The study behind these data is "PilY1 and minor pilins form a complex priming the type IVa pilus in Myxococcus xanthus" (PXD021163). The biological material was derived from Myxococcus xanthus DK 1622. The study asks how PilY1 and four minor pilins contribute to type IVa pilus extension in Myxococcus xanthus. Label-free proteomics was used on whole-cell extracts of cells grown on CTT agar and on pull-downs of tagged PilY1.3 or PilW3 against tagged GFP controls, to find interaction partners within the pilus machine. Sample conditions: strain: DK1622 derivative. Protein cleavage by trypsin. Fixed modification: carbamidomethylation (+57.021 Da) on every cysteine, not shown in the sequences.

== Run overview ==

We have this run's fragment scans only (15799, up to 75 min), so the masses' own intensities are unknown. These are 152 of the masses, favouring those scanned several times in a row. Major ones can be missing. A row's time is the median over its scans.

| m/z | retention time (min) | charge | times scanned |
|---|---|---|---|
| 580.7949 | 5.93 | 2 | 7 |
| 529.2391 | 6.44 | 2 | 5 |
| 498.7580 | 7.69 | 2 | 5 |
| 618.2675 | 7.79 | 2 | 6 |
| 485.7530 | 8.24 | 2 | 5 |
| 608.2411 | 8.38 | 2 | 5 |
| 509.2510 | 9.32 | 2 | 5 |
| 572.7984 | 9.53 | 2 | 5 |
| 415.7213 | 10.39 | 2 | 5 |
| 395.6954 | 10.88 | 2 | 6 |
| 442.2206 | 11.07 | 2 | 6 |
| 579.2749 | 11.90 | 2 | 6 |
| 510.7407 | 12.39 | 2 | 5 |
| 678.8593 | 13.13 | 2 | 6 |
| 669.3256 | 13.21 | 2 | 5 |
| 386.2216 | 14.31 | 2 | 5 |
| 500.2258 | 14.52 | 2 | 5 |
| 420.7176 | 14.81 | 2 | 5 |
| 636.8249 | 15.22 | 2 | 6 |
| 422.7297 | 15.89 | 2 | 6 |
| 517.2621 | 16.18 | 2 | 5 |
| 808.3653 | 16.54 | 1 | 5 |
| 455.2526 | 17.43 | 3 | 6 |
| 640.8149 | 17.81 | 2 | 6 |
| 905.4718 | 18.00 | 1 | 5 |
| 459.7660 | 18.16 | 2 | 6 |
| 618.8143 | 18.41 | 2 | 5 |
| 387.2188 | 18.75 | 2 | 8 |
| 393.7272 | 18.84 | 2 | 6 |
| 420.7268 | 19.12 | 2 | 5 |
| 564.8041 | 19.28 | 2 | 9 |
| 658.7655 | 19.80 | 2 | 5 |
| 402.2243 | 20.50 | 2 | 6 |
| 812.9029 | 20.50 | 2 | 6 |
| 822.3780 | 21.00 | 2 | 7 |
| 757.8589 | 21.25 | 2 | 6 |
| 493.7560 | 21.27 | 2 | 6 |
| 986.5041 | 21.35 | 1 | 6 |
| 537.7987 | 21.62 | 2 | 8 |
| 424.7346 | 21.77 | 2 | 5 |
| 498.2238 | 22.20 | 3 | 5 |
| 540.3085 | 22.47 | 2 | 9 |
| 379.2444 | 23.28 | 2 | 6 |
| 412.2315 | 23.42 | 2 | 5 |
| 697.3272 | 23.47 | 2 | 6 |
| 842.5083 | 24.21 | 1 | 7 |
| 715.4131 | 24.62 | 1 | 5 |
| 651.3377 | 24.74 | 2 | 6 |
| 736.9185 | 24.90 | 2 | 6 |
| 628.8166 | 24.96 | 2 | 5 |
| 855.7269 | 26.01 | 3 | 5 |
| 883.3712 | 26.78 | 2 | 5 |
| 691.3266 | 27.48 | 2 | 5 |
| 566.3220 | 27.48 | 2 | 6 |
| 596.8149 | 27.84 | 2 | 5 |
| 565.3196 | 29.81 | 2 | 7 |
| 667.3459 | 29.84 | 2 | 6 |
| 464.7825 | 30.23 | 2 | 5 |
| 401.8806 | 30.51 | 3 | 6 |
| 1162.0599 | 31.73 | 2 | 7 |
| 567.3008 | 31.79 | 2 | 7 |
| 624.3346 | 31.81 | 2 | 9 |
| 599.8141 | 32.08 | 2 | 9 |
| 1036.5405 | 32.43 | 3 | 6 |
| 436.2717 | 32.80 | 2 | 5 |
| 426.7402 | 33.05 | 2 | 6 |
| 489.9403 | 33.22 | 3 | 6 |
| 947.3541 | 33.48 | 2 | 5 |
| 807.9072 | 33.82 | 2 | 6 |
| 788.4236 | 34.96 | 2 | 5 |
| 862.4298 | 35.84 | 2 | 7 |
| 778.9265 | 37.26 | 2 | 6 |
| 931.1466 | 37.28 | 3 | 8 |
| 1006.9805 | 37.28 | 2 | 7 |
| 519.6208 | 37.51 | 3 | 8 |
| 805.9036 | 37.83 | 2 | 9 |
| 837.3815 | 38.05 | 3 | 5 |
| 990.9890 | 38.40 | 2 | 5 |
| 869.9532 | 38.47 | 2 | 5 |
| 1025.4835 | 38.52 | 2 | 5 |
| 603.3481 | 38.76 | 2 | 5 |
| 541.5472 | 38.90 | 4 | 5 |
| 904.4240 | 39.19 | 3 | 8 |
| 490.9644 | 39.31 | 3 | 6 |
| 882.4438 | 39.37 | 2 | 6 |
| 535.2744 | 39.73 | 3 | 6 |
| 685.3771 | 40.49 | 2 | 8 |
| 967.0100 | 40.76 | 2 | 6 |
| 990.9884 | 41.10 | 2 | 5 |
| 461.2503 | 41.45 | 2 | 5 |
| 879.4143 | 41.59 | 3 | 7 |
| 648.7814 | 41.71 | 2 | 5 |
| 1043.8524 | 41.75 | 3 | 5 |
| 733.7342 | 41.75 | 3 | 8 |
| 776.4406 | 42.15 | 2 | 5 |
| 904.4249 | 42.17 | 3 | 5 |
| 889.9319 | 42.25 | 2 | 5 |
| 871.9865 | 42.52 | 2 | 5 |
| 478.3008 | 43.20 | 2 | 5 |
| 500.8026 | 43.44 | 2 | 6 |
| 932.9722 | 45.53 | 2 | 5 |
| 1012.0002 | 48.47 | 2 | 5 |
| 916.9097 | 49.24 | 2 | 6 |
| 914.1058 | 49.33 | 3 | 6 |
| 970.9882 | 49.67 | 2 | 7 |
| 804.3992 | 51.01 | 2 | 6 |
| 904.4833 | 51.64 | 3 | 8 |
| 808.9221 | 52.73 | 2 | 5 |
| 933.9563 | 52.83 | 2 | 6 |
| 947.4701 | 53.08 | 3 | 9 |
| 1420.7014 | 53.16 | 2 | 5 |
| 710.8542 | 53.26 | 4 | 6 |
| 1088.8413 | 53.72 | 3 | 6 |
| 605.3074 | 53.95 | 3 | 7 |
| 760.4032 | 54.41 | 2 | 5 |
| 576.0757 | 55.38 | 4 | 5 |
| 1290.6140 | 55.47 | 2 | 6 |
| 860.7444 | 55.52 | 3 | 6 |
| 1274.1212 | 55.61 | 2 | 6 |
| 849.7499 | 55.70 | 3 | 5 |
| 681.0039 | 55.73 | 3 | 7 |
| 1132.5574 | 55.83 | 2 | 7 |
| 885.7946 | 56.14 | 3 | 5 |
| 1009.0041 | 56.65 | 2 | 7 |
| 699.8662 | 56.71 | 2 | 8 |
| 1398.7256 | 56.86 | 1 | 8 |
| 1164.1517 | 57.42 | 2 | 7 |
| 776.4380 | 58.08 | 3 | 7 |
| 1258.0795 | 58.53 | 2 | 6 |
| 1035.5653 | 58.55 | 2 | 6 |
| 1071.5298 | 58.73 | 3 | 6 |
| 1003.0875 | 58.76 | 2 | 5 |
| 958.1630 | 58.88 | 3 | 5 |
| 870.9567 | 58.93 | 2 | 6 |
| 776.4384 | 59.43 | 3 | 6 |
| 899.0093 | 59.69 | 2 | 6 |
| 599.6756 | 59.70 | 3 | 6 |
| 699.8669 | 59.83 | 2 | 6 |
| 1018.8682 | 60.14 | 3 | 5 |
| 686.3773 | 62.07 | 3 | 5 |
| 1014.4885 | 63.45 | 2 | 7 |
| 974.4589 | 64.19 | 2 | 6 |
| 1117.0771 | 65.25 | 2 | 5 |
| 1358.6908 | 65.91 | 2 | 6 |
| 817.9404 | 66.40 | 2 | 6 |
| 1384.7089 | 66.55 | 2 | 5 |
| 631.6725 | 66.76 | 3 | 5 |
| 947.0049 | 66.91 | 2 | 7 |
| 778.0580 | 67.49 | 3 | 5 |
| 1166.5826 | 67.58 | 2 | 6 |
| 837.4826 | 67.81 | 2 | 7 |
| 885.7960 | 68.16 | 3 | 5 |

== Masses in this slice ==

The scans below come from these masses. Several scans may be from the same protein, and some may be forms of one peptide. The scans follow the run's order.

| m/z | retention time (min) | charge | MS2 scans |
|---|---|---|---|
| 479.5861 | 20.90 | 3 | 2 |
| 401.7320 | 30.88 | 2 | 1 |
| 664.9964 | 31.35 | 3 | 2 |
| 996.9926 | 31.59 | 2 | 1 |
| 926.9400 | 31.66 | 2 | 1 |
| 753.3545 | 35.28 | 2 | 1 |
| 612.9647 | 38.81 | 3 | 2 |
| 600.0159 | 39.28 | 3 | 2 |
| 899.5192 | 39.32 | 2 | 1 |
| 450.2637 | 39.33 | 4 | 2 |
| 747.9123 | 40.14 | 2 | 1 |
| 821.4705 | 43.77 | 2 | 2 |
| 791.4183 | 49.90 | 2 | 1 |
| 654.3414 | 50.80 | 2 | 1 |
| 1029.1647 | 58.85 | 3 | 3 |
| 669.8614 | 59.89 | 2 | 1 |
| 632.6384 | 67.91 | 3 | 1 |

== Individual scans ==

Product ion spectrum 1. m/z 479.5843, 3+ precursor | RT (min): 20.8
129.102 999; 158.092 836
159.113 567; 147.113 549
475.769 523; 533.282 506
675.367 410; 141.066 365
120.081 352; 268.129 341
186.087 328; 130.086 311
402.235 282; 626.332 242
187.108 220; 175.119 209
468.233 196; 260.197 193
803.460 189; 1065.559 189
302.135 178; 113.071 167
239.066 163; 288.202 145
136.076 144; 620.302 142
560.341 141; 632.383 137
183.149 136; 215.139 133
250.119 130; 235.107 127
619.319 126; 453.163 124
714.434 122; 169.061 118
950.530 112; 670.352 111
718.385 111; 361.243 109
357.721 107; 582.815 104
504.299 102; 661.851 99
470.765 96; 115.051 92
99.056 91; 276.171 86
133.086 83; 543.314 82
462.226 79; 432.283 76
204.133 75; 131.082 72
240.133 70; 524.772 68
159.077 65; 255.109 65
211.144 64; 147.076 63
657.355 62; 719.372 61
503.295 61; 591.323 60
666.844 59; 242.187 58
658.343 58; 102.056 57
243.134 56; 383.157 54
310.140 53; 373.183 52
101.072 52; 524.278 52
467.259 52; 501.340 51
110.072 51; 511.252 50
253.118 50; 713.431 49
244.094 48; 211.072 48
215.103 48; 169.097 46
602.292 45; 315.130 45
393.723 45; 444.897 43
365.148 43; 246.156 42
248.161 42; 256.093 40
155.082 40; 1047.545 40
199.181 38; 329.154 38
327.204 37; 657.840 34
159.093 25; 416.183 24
Call: NASVDFKDQATLK
Assignment confidence: 99%
Source protein: Small ribosomal subunit protein bS18 (rpsR, Q1D290)
Fragment assignments: 101.072 (imm Q), 120.081 (imm F), 129.102 (y1-18), 130.086 (y1-17), 131.082 (internal-AS-28), 141.066 (internal-AS-18), 147.113 (y1), 158.092 (a2), 159.077 (internal-AS), 159.113 (internal-SV-28), 169.061 (b2-17), 169.097 (internal-SV-18), 186.087 (b2), 187.108 (internal-SV), 215.103 (internal-VD), 215.139 (internal-TL), 242.187 (y2-18), 244.094 (internal-DQ), 255.109 (b3-18), 256.093 (b3-17), 260.197 (y2), 276.171 (internal-FK), 302.135 (internal-SVD), 315.130 (internal-DQA), 361.243 (y3), 373.183 (b7-17^2+), 393.723 (y7-17^2+), 402.235 (y7^2+), 432.283 (y4), 467.259 (y8-17^2+), 475.769 (y8^2+), 524.278 (y9-18^2+), 524.772 (y9-17^2+), 533.282 (y9^2+), 543.314 (y5-17), 560.341 (y5), 582.815 (y10^2+), 626.332 (y11^2+), 657.355 (y6-18), 658.343 (y6-17), 661.851 (y12^2+), 675.367 (y6), 803.460 (y7), 950.530 (y8), 1047.545 (y9-18), 1065.559 (y9)
Looks chimeric with: RFESVVVGTSEAR, charge 3, m/z 479.59; its peaks: 175.119 (y1), 246.156 (y2), 619.319 (b5), 620.302 (y6), 718.385 (b6), 719.372 (y7)

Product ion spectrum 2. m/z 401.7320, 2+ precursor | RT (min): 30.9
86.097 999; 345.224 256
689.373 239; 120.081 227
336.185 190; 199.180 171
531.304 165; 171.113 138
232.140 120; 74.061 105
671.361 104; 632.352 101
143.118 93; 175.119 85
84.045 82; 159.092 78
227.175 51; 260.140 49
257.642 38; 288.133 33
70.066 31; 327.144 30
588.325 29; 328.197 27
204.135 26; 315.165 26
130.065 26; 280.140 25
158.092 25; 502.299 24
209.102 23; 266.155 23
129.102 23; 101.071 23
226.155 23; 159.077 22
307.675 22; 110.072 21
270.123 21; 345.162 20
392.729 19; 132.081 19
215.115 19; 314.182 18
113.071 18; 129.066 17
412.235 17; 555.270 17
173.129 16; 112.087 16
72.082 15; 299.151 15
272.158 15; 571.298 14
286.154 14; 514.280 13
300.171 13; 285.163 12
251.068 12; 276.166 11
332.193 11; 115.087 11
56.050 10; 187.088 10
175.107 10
Call: LGTWLGR
Assignment confidence: 99%
Source protein: Lipoprotein (MXAN_7332, Q1CVX8)
Fragment assignments: 74.061 (imm T), 86.097 (imm L/I), 112.087 (imm R-17), 143.118 (a2), 158.092 (y1-17), 159.077 (internal-GT), 159.092 (imm W), 171.113 (b2), 175.119 (y1), 215.115 (y2-17), 232.140 (y2), 257.642 (y4-17^2+), 260.140 (internal-TW-28), 266.155 (y4^2+), 270.123 (internal-TW-18), 272.158 (b3), 288.133 (internal-TW), 300.171 (internal-WL), 307.675 (y5-18^2+), 328.197 (y3-17), 336.185 (y6-18^2+), 345.224 (y3), 392.729 (precursor-18^2+), 514.280 (y4-17), 531.304 (y4), 632.352 (y5), 671.361 (y6-18), 689.373 (y6)
Looks chimeric with: AHAAFGFGLQGK, charge 3, m/z 401.88; its peaks: 204.135 (y2), 209.102 (b2), 280.140 (b3), 332.193 (y3), 502.299 (y5), 555.270 (b6)

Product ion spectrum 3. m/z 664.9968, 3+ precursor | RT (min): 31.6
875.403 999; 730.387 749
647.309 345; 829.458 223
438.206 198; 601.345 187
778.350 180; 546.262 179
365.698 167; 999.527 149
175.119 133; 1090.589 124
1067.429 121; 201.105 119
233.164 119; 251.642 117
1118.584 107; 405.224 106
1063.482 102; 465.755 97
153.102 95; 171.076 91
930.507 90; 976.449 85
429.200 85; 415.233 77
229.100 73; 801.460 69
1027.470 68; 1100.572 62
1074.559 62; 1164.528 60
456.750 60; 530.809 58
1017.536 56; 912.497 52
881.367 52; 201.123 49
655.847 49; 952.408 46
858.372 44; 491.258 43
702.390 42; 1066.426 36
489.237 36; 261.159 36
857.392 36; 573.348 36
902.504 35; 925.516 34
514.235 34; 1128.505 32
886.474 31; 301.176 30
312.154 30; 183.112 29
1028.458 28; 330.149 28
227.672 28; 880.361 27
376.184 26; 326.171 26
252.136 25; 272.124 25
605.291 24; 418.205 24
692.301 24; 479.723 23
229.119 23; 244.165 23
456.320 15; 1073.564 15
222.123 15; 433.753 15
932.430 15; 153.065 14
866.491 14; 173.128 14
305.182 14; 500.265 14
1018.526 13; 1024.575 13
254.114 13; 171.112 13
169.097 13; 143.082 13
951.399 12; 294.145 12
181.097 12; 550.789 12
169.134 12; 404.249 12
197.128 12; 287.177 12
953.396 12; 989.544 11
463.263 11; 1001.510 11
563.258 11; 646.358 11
Call: RTFPVEVTSTPMTGANER
Assignment confidence: 99%
Source protein: Lipoprotein (MXAN_7332, Q1CVX8)
Fragment assignments: 169.134 (internal-PV-28), 173.128 (internal-VT-28), 175.119 (y1), 183.112 (internal-VT-18), 197.128 (internal-PV), 201.105 (internal-PM-28), 201.123 (internal-VT), 229.100 (internal-PM), 229.119 (internal-VE), 251.642 (b4^2+), 301.176 (b5^2+), 326.171 (internal-PVE), 330.149 (internal-TPM), 365.698 (b6^2+), 405.224 (b3), 415.233 (b7^2+), 418.205 (y3), 429.200 (y8-18^2+), 438.206 (y8^2+), 456.750 (b8-18^2+), 465.755 (b8^2+), 479.723 (y9-18^2+), 489.237 (y4), 500.265 (b9-18^2+), 546.262 (y5), 550.789 (b10-18^2+), 573.348 (a5), 601.345 (b5), 647.309 (y6), 702.390 (a6), 730.387 (b6), 778.350 (y7), 801.460 (a7), 829.458 (b7), 857.392 (y8-18), 858.372 (y8-17), 875.403 (y8), 902.504 (a8), 912.497 (b8-18), 930.507 (b8), 976.449 (y9), 989.544 (a9), 999.527 (b9-18), 1017.536 (b9), 1063.482 (y10), 1090.589 (a10), 1100.572 (b10-18), 1118.584 (b10), 1164.528 (y11)

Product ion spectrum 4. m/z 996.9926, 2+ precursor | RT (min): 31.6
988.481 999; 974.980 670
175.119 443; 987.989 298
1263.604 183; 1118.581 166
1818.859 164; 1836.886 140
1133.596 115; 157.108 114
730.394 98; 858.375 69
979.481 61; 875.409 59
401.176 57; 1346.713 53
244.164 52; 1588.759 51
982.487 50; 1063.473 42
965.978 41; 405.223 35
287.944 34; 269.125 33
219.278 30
Same neutral mass as scan 3, in a different charge state and at about the same time. Recurring here: that scan's b3, b6, b10, y1, y8 and y10.
Call: RTFPVEVTSTPMTGANER
Assignment confidence: 90%
Source protein: Lipoprotein (MXAN_7332, Q1CVX8)
Fragment assignments: 157.108 (y1-18), 175.119 (y1), 401.176 (y3-17), 405.223 (b3), 730.394 (b6), 858.375 (y8-17), 875.409 (y8), 987.989 (precursor-18^2+), 988.481 (precursor-17^2+), 1063.473 (y10), 1118.581 (b10), 1263.604 (y12), 1588.759 (y15), 1818.859 (b17), 1836.886 (y17)

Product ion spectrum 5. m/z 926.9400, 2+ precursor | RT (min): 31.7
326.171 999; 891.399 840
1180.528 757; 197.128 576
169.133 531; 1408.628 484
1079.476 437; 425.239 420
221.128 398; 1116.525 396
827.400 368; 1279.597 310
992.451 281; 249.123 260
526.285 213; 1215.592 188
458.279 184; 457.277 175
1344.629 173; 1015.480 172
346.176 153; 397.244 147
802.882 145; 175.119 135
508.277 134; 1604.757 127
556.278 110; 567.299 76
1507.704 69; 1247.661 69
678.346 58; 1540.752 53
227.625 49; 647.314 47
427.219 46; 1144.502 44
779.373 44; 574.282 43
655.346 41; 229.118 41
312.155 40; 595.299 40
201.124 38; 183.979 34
Call: TFPVEVTSTPM(ox)TGANER
Assignment confidence: 99%
Source protein: Lipoprotein (MXAN_7332, Q1CVX8)
Fragment assignments: 169.133 (internal-PV-28), 175.119 (y1), 197.128 (internal-PV), 201.124 (internal-VT), 221.128 (a2), 229.118 (internal-VE), 249.123 (b2), 326.171 (internal-PVE), 346.176 (b3), 425.239 (internal-PVEV), 526.285 (internal-PVEVT), 556.278 (b5-18), 574.282 (b5), 647.314 (y6), 655.346 (b6-18), 802.882 (y15^2+), 827.400 (y8-64), 891.399 (y8), 992.451 (y9), 1015.480 (y10-64), 1079.476 (y10), 1116.525 (y11-64), 1180.528 (y11), 1215.592 (y12-64), 1279.597 (y12), 1344.629 (y13-64), 1408.628 (y13), 1507.704 (y14), 1540.752 (y15-64), 1604.757 (y15)

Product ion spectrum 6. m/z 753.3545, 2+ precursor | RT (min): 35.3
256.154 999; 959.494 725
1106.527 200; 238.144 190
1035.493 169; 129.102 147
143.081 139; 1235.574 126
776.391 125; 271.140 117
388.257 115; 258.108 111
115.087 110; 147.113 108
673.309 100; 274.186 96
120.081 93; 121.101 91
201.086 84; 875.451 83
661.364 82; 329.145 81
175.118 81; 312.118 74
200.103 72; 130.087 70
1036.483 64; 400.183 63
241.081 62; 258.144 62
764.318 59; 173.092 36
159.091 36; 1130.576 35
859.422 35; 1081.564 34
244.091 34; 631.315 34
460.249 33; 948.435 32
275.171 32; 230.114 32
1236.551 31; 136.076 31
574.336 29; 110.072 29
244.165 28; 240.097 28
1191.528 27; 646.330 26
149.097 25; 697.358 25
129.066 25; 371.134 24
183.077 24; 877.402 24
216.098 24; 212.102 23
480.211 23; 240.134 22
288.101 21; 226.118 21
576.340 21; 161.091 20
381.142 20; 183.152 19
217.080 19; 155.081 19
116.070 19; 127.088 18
Call: AAQEACVDSWLQK
Assignment confidence: 99%
Source protein: Uncharacterized protein (MXAN_4070, Q1D525)
Fragment assignments: 115.087 (a2), 129.102 (y1-18), 130.087 (y1-17), 143.081 (b2), 147.113 (y1), 159.091 (imm W), 258.144 (y2-17), 271.140 (b3), 275.171 (y2), 329.145 (internal-AQE), 388.257 (y3), 400.183 (b4), 574.336 (y4), 661.364 (y5), 673.309 (y11-18^2+), 776.391 (y6), 1035.493 (y8), 1106.527 (y9), 1235.574 (y10)

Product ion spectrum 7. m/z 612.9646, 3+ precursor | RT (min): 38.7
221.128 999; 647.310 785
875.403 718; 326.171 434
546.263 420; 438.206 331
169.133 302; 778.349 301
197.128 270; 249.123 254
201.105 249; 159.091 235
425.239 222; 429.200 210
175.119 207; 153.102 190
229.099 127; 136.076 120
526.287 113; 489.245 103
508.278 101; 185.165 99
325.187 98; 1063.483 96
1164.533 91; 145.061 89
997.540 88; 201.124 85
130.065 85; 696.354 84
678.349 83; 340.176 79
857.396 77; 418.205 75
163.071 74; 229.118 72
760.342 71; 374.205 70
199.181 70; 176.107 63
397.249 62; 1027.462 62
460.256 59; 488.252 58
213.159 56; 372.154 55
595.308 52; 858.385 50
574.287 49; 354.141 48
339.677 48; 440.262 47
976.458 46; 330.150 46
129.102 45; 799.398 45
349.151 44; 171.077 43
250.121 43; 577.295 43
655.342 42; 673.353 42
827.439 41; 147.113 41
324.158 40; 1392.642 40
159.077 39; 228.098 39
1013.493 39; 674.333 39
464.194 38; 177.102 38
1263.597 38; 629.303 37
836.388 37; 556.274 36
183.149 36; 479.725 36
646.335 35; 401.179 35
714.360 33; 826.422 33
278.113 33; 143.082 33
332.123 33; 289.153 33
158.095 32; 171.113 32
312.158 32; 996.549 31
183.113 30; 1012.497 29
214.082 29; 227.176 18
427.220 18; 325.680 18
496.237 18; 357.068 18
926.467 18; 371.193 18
Compared with scan 5, this peptide measures about 15.99 Da lighter. Recurring here: scan 5's b2, b5, y1 and y6. Moved by the same mass: scan 5's y8 to 875.403, y9 to 976.458, y10 to 1063.483, y11 to 1164.533, y12 to 1263.597.
Call: TFPVEVTSTPMTGANER
Assignment confidence: 99%
Source protein: Lipoprotein (MXAN_7332, Q1CVX8)
Fragment assignments: 158.095 (y1-17), 159.077 (internal-TG), 169.133 (internal-PV-28), 175.119 (y1), 183.113 (internal-VT-18), 197.128 (internal-PV), 201.105 (internal-PM-28), 201.124 (internal-VT), 221.128 (a2), 229.099 (internal-PM), 229.118 (internal-VE), 249.123 (b2), 324.158 (y6^2+), 326.171 (internal-PVE), 330.150 (internal-TPM), 372.154 (internal-GANE), 401.179 (y3-17), 418.205 (y3), 425.239 (internal-PVEV), 429.200 (y8-18^2+), 438.206 (y8^2+), 479.725 (y9-18^2+), 489.245 (y4), 526.287 (internal-PVEVT), 546.263 (y5), 556.274 (b5-18), 574.287 (b5), 629.303 (y6-18), 647.310 (y6), 655.342 (b6-18), 673.353 (b6), 760.342 (y7-18), 778.349 (y7), 857.396 (y8-18), 858.385 (y8-17), 875.403 (y8), 976.458 (y9), 1063.483 (y10), 1164.533 (y11), 1263.597 (y12), 1392.642 (y13)

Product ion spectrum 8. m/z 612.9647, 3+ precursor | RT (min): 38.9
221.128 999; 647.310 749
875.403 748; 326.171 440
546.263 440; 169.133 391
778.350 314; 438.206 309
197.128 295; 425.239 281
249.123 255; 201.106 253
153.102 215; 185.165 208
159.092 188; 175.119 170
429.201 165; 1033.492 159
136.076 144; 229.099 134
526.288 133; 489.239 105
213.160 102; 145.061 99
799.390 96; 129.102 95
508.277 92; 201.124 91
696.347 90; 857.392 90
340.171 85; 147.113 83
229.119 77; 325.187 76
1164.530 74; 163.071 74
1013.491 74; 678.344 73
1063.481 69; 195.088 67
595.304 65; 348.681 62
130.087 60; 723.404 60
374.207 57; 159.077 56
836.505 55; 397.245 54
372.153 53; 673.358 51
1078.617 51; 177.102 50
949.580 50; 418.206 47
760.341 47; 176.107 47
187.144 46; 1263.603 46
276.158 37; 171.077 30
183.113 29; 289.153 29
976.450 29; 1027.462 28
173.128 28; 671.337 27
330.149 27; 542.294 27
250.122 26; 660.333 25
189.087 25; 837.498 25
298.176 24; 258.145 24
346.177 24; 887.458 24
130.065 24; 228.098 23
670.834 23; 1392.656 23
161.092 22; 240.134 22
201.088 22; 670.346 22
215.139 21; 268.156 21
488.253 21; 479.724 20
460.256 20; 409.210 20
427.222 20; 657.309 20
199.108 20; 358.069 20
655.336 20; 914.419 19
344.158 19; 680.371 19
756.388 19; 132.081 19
The same precursor as scan 7 and at about the same time. The peaks in common include that scan's y7, y8, y8^2+, y9, y10, y11, y12 and y13.
Call: TFPVEVTSTPMTGANER
Assignment confidence: 99%
Source protein: Lipoprotein (MXAN_7332, Q1CVX8)
Fragment assignments: 159.077 (internal-TG), 161.092 (internal-TS-28), 169.133 (internal-PV-28), 171.077 (internal-TS-18), 173.128 (internal-VT-28), 175.119 (y1), 183.113 (internal-VT-18), 189.087 (internal-TS), 197.128 (internal-PV), 199.108 (internal-TP), 201.106 (internal-PM-28), 201.124 (internal-VT), 221.128 (a2), 229.099 (internal-PM), 229.119 (internal-VE), 249.123 (b2), 326.171 (internal-PVE), 330.149 (internal-TPM), 344.158 (internal-TGAN), 346.177 (b3), 372.153 (internal-GANE), 418.206 (y3), 425.239 (internal-PVEV), 429.201 (y8-18^2+), 438.206 (y8^2+), 479.724 (y9-18^2+), 489.239 (y4), 526.288 (internal-PVEVT), 546.263 (y5), 647.310 (y6), 655.336 (b6-18), 673.358 (b6), 756.388 (b7-18), 760.341 (y7-18), 778.350 (y7), 857.392 (y8-18), 875.403 (y8), 976.450 (y9), 1063.481 (y10), 1164.530 (y11), 1263.603 (y12), 1392.656 (y13)

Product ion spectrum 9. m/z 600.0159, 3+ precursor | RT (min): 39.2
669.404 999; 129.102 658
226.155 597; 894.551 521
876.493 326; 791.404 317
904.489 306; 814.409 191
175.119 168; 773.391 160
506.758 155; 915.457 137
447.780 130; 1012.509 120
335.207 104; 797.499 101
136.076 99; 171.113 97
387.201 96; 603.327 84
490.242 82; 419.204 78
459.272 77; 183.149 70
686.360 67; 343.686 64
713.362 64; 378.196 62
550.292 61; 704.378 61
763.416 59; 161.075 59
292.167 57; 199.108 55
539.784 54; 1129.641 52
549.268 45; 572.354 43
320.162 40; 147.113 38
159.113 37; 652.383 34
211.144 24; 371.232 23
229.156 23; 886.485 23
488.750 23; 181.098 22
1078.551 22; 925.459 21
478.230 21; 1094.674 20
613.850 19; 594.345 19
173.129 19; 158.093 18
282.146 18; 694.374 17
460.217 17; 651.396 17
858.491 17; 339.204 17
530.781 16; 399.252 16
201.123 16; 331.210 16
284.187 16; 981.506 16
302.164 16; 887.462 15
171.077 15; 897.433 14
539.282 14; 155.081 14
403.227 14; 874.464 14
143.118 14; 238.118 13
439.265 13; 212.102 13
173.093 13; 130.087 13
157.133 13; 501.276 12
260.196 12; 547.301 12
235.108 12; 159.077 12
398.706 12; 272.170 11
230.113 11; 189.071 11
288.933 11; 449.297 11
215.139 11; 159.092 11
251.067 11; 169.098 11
Call: RFDALTSLPKPIQGVR
Assignment confidence: 99%
Source protein: Lipoprotein (MXAN_7332, Q1CVX8)
Fragment assignments: 158.093 (y1-17), 173.129 (internal-SL-28), 175.119 (y1), 183.149 (internal-LP-28), 201.123 (internal-SL), 211.144 (internal-LP), 215.139 (internal-LT), 226.155 (internal-PK), 302.164 (b5^2+), 331.210 (y3), 335.207 (y6^2+), 339.204 (internal-PIQ), 343.686 (b6-18^2+), 387.201 (b7-18^2+), 399.252 (y7^2+), 419.204 (b3), 439.265 (y8-17^2+), 447.780 (y8^2+), 459.272 (y4), 490.242 (b4), 501.276 (b9^2+), 572.354 (y5), 594.345 (precursor-17^3+), 603.327 (b5), 613.850 (b11^2+), 652.383 (y6-17), 669.404 (y6), 686.360 (b6-18), 704.378 (b6), 763.416 (a7), 773.391 (b7-18), 791.404 (b7), 797.499 (y7), 876.493 (a8), 886.485 (b8-18), 887.462 (b8-17), 894.551 (y8), 904.489 (b8), 1094.674 (y10), 1129.641 (b10)
Looks chimeric with: GMPTTYFIDR, charge 2, m/z 600.79; its peaks: 189.071 (b2), 713.362 (y5), 814.409 (y6), 915.457 (y7), 1012.509 (y8)

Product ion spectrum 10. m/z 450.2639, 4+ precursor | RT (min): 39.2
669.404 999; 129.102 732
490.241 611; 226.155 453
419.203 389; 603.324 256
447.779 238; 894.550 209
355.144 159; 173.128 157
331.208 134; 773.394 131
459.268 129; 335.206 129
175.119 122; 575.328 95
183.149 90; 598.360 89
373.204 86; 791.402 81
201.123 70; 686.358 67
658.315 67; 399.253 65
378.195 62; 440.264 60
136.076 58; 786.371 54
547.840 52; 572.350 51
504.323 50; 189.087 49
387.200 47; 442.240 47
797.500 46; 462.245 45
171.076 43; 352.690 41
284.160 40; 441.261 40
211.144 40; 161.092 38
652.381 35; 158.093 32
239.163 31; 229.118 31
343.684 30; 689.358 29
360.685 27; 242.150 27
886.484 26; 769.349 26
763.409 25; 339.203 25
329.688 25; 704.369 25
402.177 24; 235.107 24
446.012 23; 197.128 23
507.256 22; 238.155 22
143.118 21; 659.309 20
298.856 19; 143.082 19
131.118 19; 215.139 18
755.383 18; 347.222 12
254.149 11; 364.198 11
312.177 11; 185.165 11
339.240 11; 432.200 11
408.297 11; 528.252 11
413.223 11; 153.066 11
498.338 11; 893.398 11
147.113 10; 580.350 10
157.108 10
Same neutral mass as scan 9, at another charge and at about the same time. Recurring here: scan 9's y4, y5, y6, y6^2+, y7, y7^2+, y8 and y8^2+.
Call: RFDALTSLPKPIQGVR
Assignment confidence: 99%
Source protein: Lipoprotein (MXAN_7332, Q1CVX8)
Fragment assignments: 157.108 (y1-18), 158.093 (y1-17), 161.092 (internal-TS-28), 171.076 (internal-TS-18), 173.128 (internal-SL-28), 175.119 (y1), 183.149 (internal-LP-28), 189.087 (internal-TS), 197.128 (internal-LT-18), 201.123 (internal-SL), 211.144 (internal-LP), 215.139 (internal-LT), 226.155 (internal-PK), 242.150 (internal-IQ), 298.856 (y8^3+), 331.208 (y3), 335.206 (y6^2+), 339.203 (internal-PIQ), 339.240 (internal-LPK), 343.684 (b6-18^2+), 352.690 (b6^2+), 387.200 (b7-18^2+), 399.253 (y7^2+), 402.177 (b3-17), 419.203 (b3), 442.240 (y4-17), 447.779 (y8^2+), 459.268 (y4), 462.245 (a4), 490.241 (b4), 504.323 (y9^2+), 547.840 (y10^2+), 572.350 (y5), 575.328 (a5), 598.360 (y11^2+), 603.324 (b5), 652.381 (y6-17), 669.404 (y6), 686.358 (b6-18), 704.369 (b6), 763.409 (a7), 773.394 (b7-18), 791.402 (b7), 797.500 (y7), 886.484 (b8-18), 894.550 (y8)

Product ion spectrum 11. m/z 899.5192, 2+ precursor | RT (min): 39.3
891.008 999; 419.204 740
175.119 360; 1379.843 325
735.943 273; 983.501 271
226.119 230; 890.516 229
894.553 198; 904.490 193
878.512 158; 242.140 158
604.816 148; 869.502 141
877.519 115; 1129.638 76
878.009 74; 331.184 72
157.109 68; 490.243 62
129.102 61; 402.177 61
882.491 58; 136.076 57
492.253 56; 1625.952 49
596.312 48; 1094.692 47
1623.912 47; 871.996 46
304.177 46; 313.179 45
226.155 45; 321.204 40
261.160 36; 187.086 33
The same neutral mass as scan 9, at another charge and at about the same time. Recurring here: scan 9's b3, b4, b8, b10, y1 and y8.
Call: RFDALTSLPKPIQGVR
Assignment confidence: 90%
Source protein: Lipoprotein (MXAN_7332, Q1CVX8)
Fragment assignments: 157.109 (y1-18), 175.119 (y1), 226.155 (internal-PK), 304.177 (b2), 402.177 (b3-17), 419.204 (b3), 490.243 (b4), 877.519 (y8-17), 890.516 (precursor-18^2+), 891.008 (precursor-17^2+), 894.553 (y8), 904.490 (b8), 1129.638 (b10), 1379.843 (y13), 1623.912 (b15)

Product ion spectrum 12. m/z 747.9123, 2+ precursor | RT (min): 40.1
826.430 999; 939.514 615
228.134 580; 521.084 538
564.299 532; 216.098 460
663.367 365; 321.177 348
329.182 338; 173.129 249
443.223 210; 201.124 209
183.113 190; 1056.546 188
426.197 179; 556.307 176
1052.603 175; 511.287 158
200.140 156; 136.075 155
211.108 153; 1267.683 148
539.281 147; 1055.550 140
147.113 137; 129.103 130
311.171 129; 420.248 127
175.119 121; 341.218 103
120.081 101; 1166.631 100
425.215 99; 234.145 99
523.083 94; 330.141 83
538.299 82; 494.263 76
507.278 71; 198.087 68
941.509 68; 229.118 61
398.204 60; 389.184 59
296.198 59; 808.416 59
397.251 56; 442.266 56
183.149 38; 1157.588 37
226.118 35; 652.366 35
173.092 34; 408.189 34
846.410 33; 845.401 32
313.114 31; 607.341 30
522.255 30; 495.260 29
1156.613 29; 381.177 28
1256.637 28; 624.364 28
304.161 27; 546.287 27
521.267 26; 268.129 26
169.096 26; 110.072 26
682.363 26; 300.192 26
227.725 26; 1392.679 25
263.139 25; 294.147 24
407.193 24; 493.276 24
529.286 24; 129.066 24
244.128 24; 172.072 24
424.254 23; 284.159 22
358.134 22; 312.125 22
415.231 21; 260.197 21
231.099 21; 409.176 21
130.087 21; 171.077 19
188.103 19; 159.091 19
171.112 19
Call: LNTNLIYVGSVSSK
Assignment confidence: 99%
Source protein: DofB protein (dofB, Q1D4M7)
Fragment assignments: 129.103 (y1-18), 130.087 (y1-17), 136.075 (imm Y), 147.113 (y1), 188.103 (internal-NT-28), 198.087 (internal-NT-18), 200.140 (a2), 211.108 (b2-17), 216.098 (internal-NT), 226.118 (internal-VGS-18), 228.134 (b2), 234.145 (y2), 244.128 (internal-VGS), 263.139 (internal-YV), 311.171 (b3-18), 321.177 (y3), 329.182 (b3), 330.141 (internal-NTN), 341.218 (internal-NLI), 407.193 (internal-YVGS), 415.231 (a4), 420.248 (y4), 425.215 (b4-18), 426.197 (b4-17), 442.266 (internal-TNLI), 443.223 (b4), 507.278 (y5), 538.299 (b5-18), 539.281 (b5-17), 546.287 (y6-18), 556.307 (b5), 564.299 (y6), 652.366 (b6-17), 663.367 (y7), 682.363 (y13-18^2+), 808.416 (y8-18), 826.430 (y8), 939.514 (y9), 1052.603 (y10), 1166.631 (y11), 1267.683 (y12)

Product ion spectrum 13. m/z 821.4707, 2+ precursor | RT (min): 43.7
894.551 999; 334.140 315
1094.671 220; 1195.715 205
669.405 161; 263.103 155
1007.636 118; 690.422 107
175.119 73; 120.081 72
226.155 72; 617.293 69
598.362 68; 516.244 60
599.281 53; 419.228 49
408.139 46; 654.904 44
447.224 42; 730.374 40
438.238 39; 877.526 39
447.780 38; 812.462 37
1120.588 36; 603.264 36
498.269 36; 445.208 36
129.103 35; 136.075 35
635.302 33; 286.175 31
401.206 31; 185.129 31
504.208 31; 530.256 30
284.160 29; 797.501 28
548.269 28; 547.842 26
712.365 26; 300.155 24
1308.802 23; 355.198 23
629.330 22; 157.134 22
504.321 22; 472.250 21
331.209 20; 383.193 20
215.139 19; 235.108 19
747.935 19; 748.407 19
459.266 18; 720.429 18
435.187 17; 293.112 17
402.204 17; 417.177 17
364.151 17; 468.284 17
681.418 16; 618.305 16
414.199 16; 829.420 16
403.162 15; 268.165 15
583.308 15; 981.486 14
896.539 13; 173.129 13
Against scan 11, this peptide measures about 156.10 Da lighter. The peaks in common include scan 11's y1 and y8. Shifted by that mass: scan 11's b3 to 263.103 (b2 here), b4 to 334.140 (b3 here).
Call: FDALTSLPKPIQGVR
Assignment confidence: 99%
Source protein: Lipoprotein (MXAN_7332, Q1CVX8)
Fragment assignments: 120.081 (imm F), 157.134 (internal-AL-28), 175.119 (y1), 185.129 (internal-AL), 215.139 (internal-LT), 226.155 (internal-PK), 235.108 (a2), 263.103 (b2), 268.165 (internal-ALT-18), 286.175 (internal-ALT), 300.155 (internal-DAL), 331.209 (y3), 334.140 (b3), 401.206 (internal-DALT), 419.228 (a4), 447.224 (b4), 447.780 (y8^2+), 459.266 (y4), 504.321 (y9^2+), 530.256 (b5-18), 547.842 (y10^2+), 548.269 (b5), 598.362 (y11^2+), 617.293 (b6-18), 635.302 (b6), 654.904 (y12^2+), 669.405 (y6), 681.418 (y13-18^2+), 690.422 (y13^2+), 730.374 (b7-18), 747.935 (y14^2+), 797.501 (y7), 812.462 (precursor-18^2+), 877.526 (y8-17), 894.551 (y8), 1007.636 (y9), 1094.671 (y10), 1195.715 (y11), 1308.802 (y12)

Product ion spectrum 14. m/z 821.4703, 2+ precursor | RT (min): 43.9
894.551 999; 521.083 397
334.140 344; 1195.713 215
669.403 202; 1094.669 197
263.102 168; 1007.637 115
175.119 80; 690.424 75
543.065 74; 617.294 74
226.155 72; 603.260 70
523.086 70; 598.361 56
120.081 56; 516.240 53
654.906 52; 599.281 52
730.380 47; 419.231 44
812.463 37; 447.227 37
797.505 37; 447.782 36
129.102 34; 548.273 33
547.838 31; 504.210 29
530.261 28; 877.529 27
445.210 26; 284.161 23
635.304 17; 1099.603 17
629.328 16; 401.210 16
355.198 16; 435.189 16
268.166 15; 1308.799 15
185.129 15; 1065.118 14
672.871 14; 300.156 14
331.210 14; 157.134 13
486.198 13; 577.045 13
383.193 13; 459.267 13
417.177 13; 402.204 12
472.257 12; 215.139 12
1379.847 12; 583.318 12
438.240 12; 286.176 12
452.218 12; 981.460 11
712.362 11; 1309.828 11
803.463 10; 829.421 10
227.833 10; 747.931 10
The same precursor as scan 13 and at about the same time. Recurring here: that scan's y10, y10^2+, y11, y11^2+, y12, y12^2+, y13^2+ and y14^2+.
Call: FDALTSLPKPIQGVR
Assignment confidence: 99%
Source protein: Lipoprotein (MXAN_7332, Q1CVX8)
Fragment assignments: 120.081 (imm F), 157.134 (internal-AL-28), 175.119 (y1), 185.129 (internal-AL), 215.139 (internal-LT), 226.155 (internal-PK), 263.102 (b2), 268.166 (internal-ALT-18), 286.176 (internal-ALT), 300.156 (internal-DAL), 331.210 (y3), 334.140 (b3), 419.231 (a4), 447.227 (b4), 447.782 (y8^2+), 459.267 (y4), 530.261 (b5-18), 547.838 (y10^2+), 548.273 (b5), 598.361 (y11^2+), 617.294 (b6-18), 635.304 (b6), 654.906 (y12^2+), 669.403 (y6), 690.424 (y13^2+), 730.380 (b7-18), 747.931 (y14^2+), 797.505 (y7), 812.463 (precursor-18^2+), 877.529 (y8-17), 894.551 (y8), 1007.637 (y9), 1094.669 (y10), 1195.713 (y11), 1308.799 (y12), 1379.847 (y13)

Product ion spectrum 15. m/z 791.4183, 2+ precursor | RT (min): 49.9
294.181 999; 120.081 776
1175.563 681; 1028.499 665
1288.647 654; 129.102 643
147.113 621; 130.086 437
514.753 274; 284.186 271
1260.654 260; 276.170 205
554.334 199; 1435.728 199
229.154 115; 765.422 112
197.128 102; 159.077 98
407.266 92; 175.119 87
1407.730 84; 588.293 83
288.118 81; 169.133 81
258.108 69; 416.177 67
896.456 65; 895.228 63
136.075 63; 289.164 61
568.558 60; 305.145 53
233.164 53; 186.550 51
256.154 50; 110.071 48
Call: TGEQIDRLDFIFK
Assignment confidence: 99%
Source protein: Uncharacterized protein (MXAN_4070, Q1D525)
Fragment assignments: 120.081 (imm F), 129.102 (y1-18), 130.086 (y1-17), 147.113 (y1), 159.077 (b2), 258.108 (internal-EQ), 276.170 (y2-18), 288.118 (b3), 294.181 (y2), 407.266 (y3), 416.177 (b4), 514.753 (b9^2+), 554.334 (y4), 588.293 (b10^2+), 765.422 (y6-17), 896.456 (b8-17), 1028.499 (b9), 1175.563 (b10), 1260.654 (a11), 1288.647 (b11), 1407.730 (a12), 1435.728 (b12)

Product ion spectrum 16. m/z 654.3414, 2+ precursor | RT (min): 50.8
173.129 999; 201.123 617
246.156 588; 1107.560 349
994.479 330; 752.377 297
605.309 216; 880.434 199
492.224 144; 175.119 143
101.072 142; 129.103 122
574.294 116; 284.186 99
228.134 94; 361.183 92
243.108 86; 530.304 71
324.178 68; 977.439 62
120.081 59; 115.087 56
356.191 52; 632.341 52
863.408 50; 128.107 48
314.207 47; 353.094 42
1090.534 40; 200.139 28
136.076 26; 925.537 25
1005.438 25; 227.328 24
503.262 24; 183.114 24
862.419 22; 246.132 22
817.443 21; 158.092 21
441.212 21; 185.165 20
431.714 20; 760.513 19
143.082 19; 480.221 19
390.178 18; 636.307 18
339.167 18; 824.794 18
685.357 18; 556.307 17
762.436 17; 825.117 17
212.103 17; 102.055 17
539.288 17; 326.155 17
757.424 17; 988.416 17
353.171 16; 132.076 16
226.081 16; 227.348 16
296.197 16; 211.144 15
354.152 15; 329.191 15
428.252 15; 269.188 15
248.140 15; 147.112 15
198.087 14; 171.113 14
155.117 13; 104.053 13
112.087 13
Call: TVLNQFLMDAR
Assignment confidence: 99%
Source protein: DofB protein (dofB, Q1D4M7)
Fragment assignments: 101.072 (imm Q), 104.053 (imm M), 112.087 (imm R-17), 120.081 (imm F), 158.092 (y1-17), 173.129 (a2), 175.119 (y1), 183.114 (b2-18), 200.139 (internal-LN-28), 201.123 (b2), 228.134 (internal-LN), 243.108 (internal-NQ), 246.156 (y2), 296.197 (b3-18), 314.207 (b3), 356.191 (internal-LNQ), 361.183 (y3), 390.178 (internal-NQF), 428.252 (b4), 431.714 (y7-18^2+), 492.224 (y4), 503.262 (internal-LNQF), 539.288 (b5-17), 556.307 (b5), 605.309 (y5), 752.377 (y6), 862.419 (y7-18), 863.408 (y7-17), 880.434 (y7), 994.479 (y8), 1090.534 (y9-17), 1107.560 (y9)

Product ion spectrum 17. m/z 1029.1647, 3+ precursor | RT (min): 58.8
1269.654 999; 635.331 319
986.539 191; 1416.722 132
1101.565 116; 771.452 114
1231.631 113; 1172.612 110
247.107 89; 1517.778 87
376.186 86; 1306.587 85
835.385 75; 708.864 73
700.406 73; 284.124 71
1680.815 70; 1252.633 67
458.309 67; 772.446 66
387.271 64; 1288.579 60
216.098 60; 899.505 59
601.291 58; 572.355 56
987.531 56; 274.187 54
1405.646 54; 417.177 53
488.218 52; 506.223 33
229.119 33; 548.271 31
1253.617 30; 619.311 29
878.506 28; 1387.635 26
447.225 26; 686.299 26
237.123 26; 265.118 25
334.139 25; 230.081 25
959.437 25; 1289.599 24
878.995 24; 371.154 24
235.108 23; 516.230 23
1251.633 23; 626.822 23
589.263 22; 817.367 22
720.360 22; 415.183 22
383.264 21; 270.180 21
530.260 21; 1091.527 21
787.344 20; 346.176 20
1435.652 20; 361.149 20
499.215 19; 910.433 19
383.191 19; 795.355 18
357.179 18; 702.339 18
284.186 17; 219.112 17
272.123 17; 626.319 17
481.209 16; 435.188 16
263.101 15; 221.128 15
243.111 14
Call: IDFATATDLDADGVYTFPADSQAQNALVR
Assignment confidence: 99%
Source protein: Lipoprotein (MXAN_7332, Q1CVX8)
Fragment assignments: 216.098 (internal-SQ), 219.112 (internal-FA), 229.119 (b2), 235.108 (internal-DF-28), 237.123 (internal-YT-28), 243.111 (internal-QN), 247.107 (internal-YT-18), 263.101 (internal-DF), 265.118 (internal-YT), 272.123 (internal-DGV), 274.187 (y2), 284.124 (internal-PAD), 334.139 (internal-DFA), 346.176 (internal-TFP), 371.154 (internal-PADS), 376.186 (b3), 387.271 (y3), 415.183 (internal-DLDA), 435.188 (internal-DFAT), 447.225 (b4), 458.309 (y4), 499.215 (internal-PADSQ), 530.260 (b5-18), 548.271 (b5), 572.355 (y5), 601.291 (b6-18), 619.311 (b6), 626.319 (y12-18^2+), 626.822 (y12-17^2+), 635.331 (y12^2+), 700.406 (y6), 702.339 (b7-18), 708.864 (y13^2+), 720.360 (b7), 771.452 (y7), 817.367 (b8-18), 835.385 (b8), 899.505 (y8), 986.539 (y9), 1101.565 (y10), 1172.612 (y11), 1251.633 (y12-18), 1252.633 (y12-17), 1269.654 (y12), 1288.579 (b13-18), 1306.587 (b13), 1387.635 (b14-18), 1405.646 (b14), 1416.722 (y13), 1517.778 (y14), 1680.815 (y15)

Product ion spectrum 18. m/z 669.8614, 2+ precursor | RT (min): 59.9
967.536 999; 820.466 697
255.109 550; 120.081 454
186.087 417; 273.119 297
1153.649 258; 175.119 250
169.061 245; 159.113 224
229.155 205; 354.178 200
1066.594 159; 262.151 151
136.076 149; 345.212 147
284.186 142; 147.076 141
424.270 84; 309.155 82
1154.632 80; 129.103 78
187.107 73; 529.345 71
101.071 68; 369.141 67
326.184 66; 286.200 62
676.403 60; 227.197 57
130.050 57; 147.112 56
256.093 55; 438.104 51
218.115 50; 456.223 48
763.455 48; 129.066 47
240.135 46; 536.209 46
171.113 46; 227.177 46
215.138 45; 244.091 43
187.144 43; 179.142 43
Call: GQSVFGSFAALVR
Assignment confidence: 99%
Source protein: Probable membrane transporter protein (MXAN_1108, Q1DDA5)
Fragment assignments: 101.071 (imm Q), 120.081 (imm F), 159.113 (internal-SV-28), 169.061 (b2-17), 175.119 (y1), 186.087 (b2), 187.107 (internal-SV), 255.109 (b3-18), 256.093 (b3-17), 273.119 (b3), 354.178 (b4-18), 529.345 (y5), 820.466 (y8), 967.536 (y9), 1066.594 (y10)

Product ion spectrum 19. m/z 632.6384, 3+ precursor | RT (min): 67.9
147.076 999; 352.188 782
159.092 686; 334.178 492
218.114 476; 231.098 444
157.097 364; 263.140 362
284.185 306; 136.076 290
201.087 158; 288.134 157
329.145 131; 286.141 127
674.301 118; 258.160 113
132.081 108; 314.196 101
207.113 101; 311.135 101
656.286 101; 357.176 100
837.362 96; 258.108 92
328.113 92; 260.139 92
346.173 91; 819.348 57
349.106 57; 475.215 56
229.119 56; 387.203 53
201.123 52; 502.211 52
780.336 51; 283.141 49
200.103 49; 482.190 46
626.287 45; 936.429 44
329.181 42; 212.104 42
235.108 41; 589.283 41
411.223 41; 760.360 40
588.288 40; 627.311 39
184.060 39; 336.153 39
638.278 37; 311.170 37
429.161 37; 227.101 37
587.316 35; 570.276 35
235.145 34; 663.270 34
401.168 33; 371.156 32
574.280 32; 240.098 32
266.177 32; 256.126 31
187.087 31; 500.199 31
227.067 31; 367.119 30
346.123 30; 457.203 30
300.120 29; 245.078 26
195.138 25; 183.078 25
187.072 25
Call: GVEDTTAYVVTWVEGAAQ
Assignment confidence: 99%
Source protein: Lipoprotein (MXAN_7332, Q1CVX8)
Fragment assignments: 136.076 (imm Y), 147.076 (y1), 157.097 (b2), 159.092 (imm W), 187.072 (internal-EG), 200.103 (y2-18), 201.087 (y2-17), 201.123 (internal-VT), 207.113 (internal-AY-28), 218.114 (y2), 227.067 (internal-ED-18), 229.119 (internal-VE), 235.108 (internal-AY), 235.145 (internal-YV-28), 240.098 (internal-EGA-18), 245.078 (internal-ED), 258.108 (internal-EGA), 260.139 (internal-TW-28), 263.140 (internal-YV), 286.141 (b3), 288.134 (internal-TW), 328.113 (internal-EDT-18), 329.145 (y4-17), 334.178 (internal-AYV), 336.153 (internal-TAY), 346.123 (internal-EDT), 346.173 (y4), 357.176 (internal-VEGA), 387.203 (internal-VTW), 401.168 (b4), 457.203 (y5-18), 475.215 (y5), 502.211 (b5), 574.280 (y6), 656.286 (b7-18), 674.301 (b7), 760.360 (y7), 819.348 (b8-18), 837.362 (b8), 936.429 (b9)

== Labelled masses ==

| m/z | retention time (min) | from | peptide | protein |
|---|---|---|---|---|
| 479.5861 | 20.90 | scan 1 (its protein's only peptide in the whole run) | NASVDFKDQATLK | rpsR (rests on one peptide) |
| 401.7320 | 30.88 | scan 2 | LGTWLGR | Lipoprotein (Q1CVX8) |
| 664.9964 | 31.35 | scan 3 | RTFPVEVTSTPMTGANER | Lipoprotein (Q1CVX8) |
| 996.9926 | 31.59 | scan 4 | RTFPVEVTSTPMTGANER | Lipoprotein (Q1CVX8) |
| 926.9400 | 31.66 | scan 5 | TFPVEVTSTPM(ox)TGANER | Lipoprotein (Q1CVX8) |
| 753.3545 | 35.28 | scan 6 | AAQEACVDSWLQK | Uncharacterized protein (Q1D525) |
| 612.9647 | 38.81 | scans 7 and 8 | TFPVEVTSTPMTGANER | Lipoprotein (Q1CVX8) |
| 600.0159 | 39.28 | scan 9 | RFDALTSLPKPIQGVR | Lipoprotein (Q1CVX8) |
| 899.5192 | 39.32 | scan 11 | RFDALTSLPKPIQGVR | Lipoprotein (Q1CVX8) |
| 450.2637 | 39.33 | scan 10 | RFDALTSLPKPIQGVR | Lipoprotein (Q1CVX8) |
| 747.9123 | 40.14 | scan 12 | LNTNLIYVGSVSSK | dofB |
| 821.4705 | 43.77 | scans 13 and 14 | FDALTSLPKPIQGVR | Lipoprotein (Q1CVX8) |
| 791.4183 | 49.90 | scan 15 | TGEQIDRLDFIFK | Uncharacterized protein (Q1D525) |
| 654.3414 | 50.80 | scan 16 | TVLNQFLMDAR | dofB |
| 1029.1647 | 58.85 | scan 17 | IDFATATDLDADGVYTFPADSQAQNALVR | Lipoprotein (Q1CVX8) |
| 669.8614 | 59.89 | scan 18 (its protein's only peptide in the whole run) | GQSVFGSFAALVR | Probable membrane transporter protein (Q1DDA5) (rests on one peptide) |
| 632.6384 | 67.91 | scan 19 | GVEDTTAYVVTWVEGAAQ | Lipoprotein (Q1CVX8) |

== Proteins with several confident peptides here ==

- Scans 2, 3, 4, 5, 7, 8, 9, 10, 11, 13, 14, 17 and 19: 7 peptides of Lipoprotein (MXAN_7332, Q1CVX8). These scans cover residues 30-47, 166-181 and 199-252 of its 252 residues.
- Scans 6 and 15: 2 peptides of Uncharacterized protein (MXAN_4070, Q1D525). These scans cover residues 93-105 and 130-142 of its 158 residues.
- Scans 12 and 16: 2 peptides of DofB protein (dofB, Q1D4M7). These scans cover residues 42-55 and 65-75 of its 149 residues.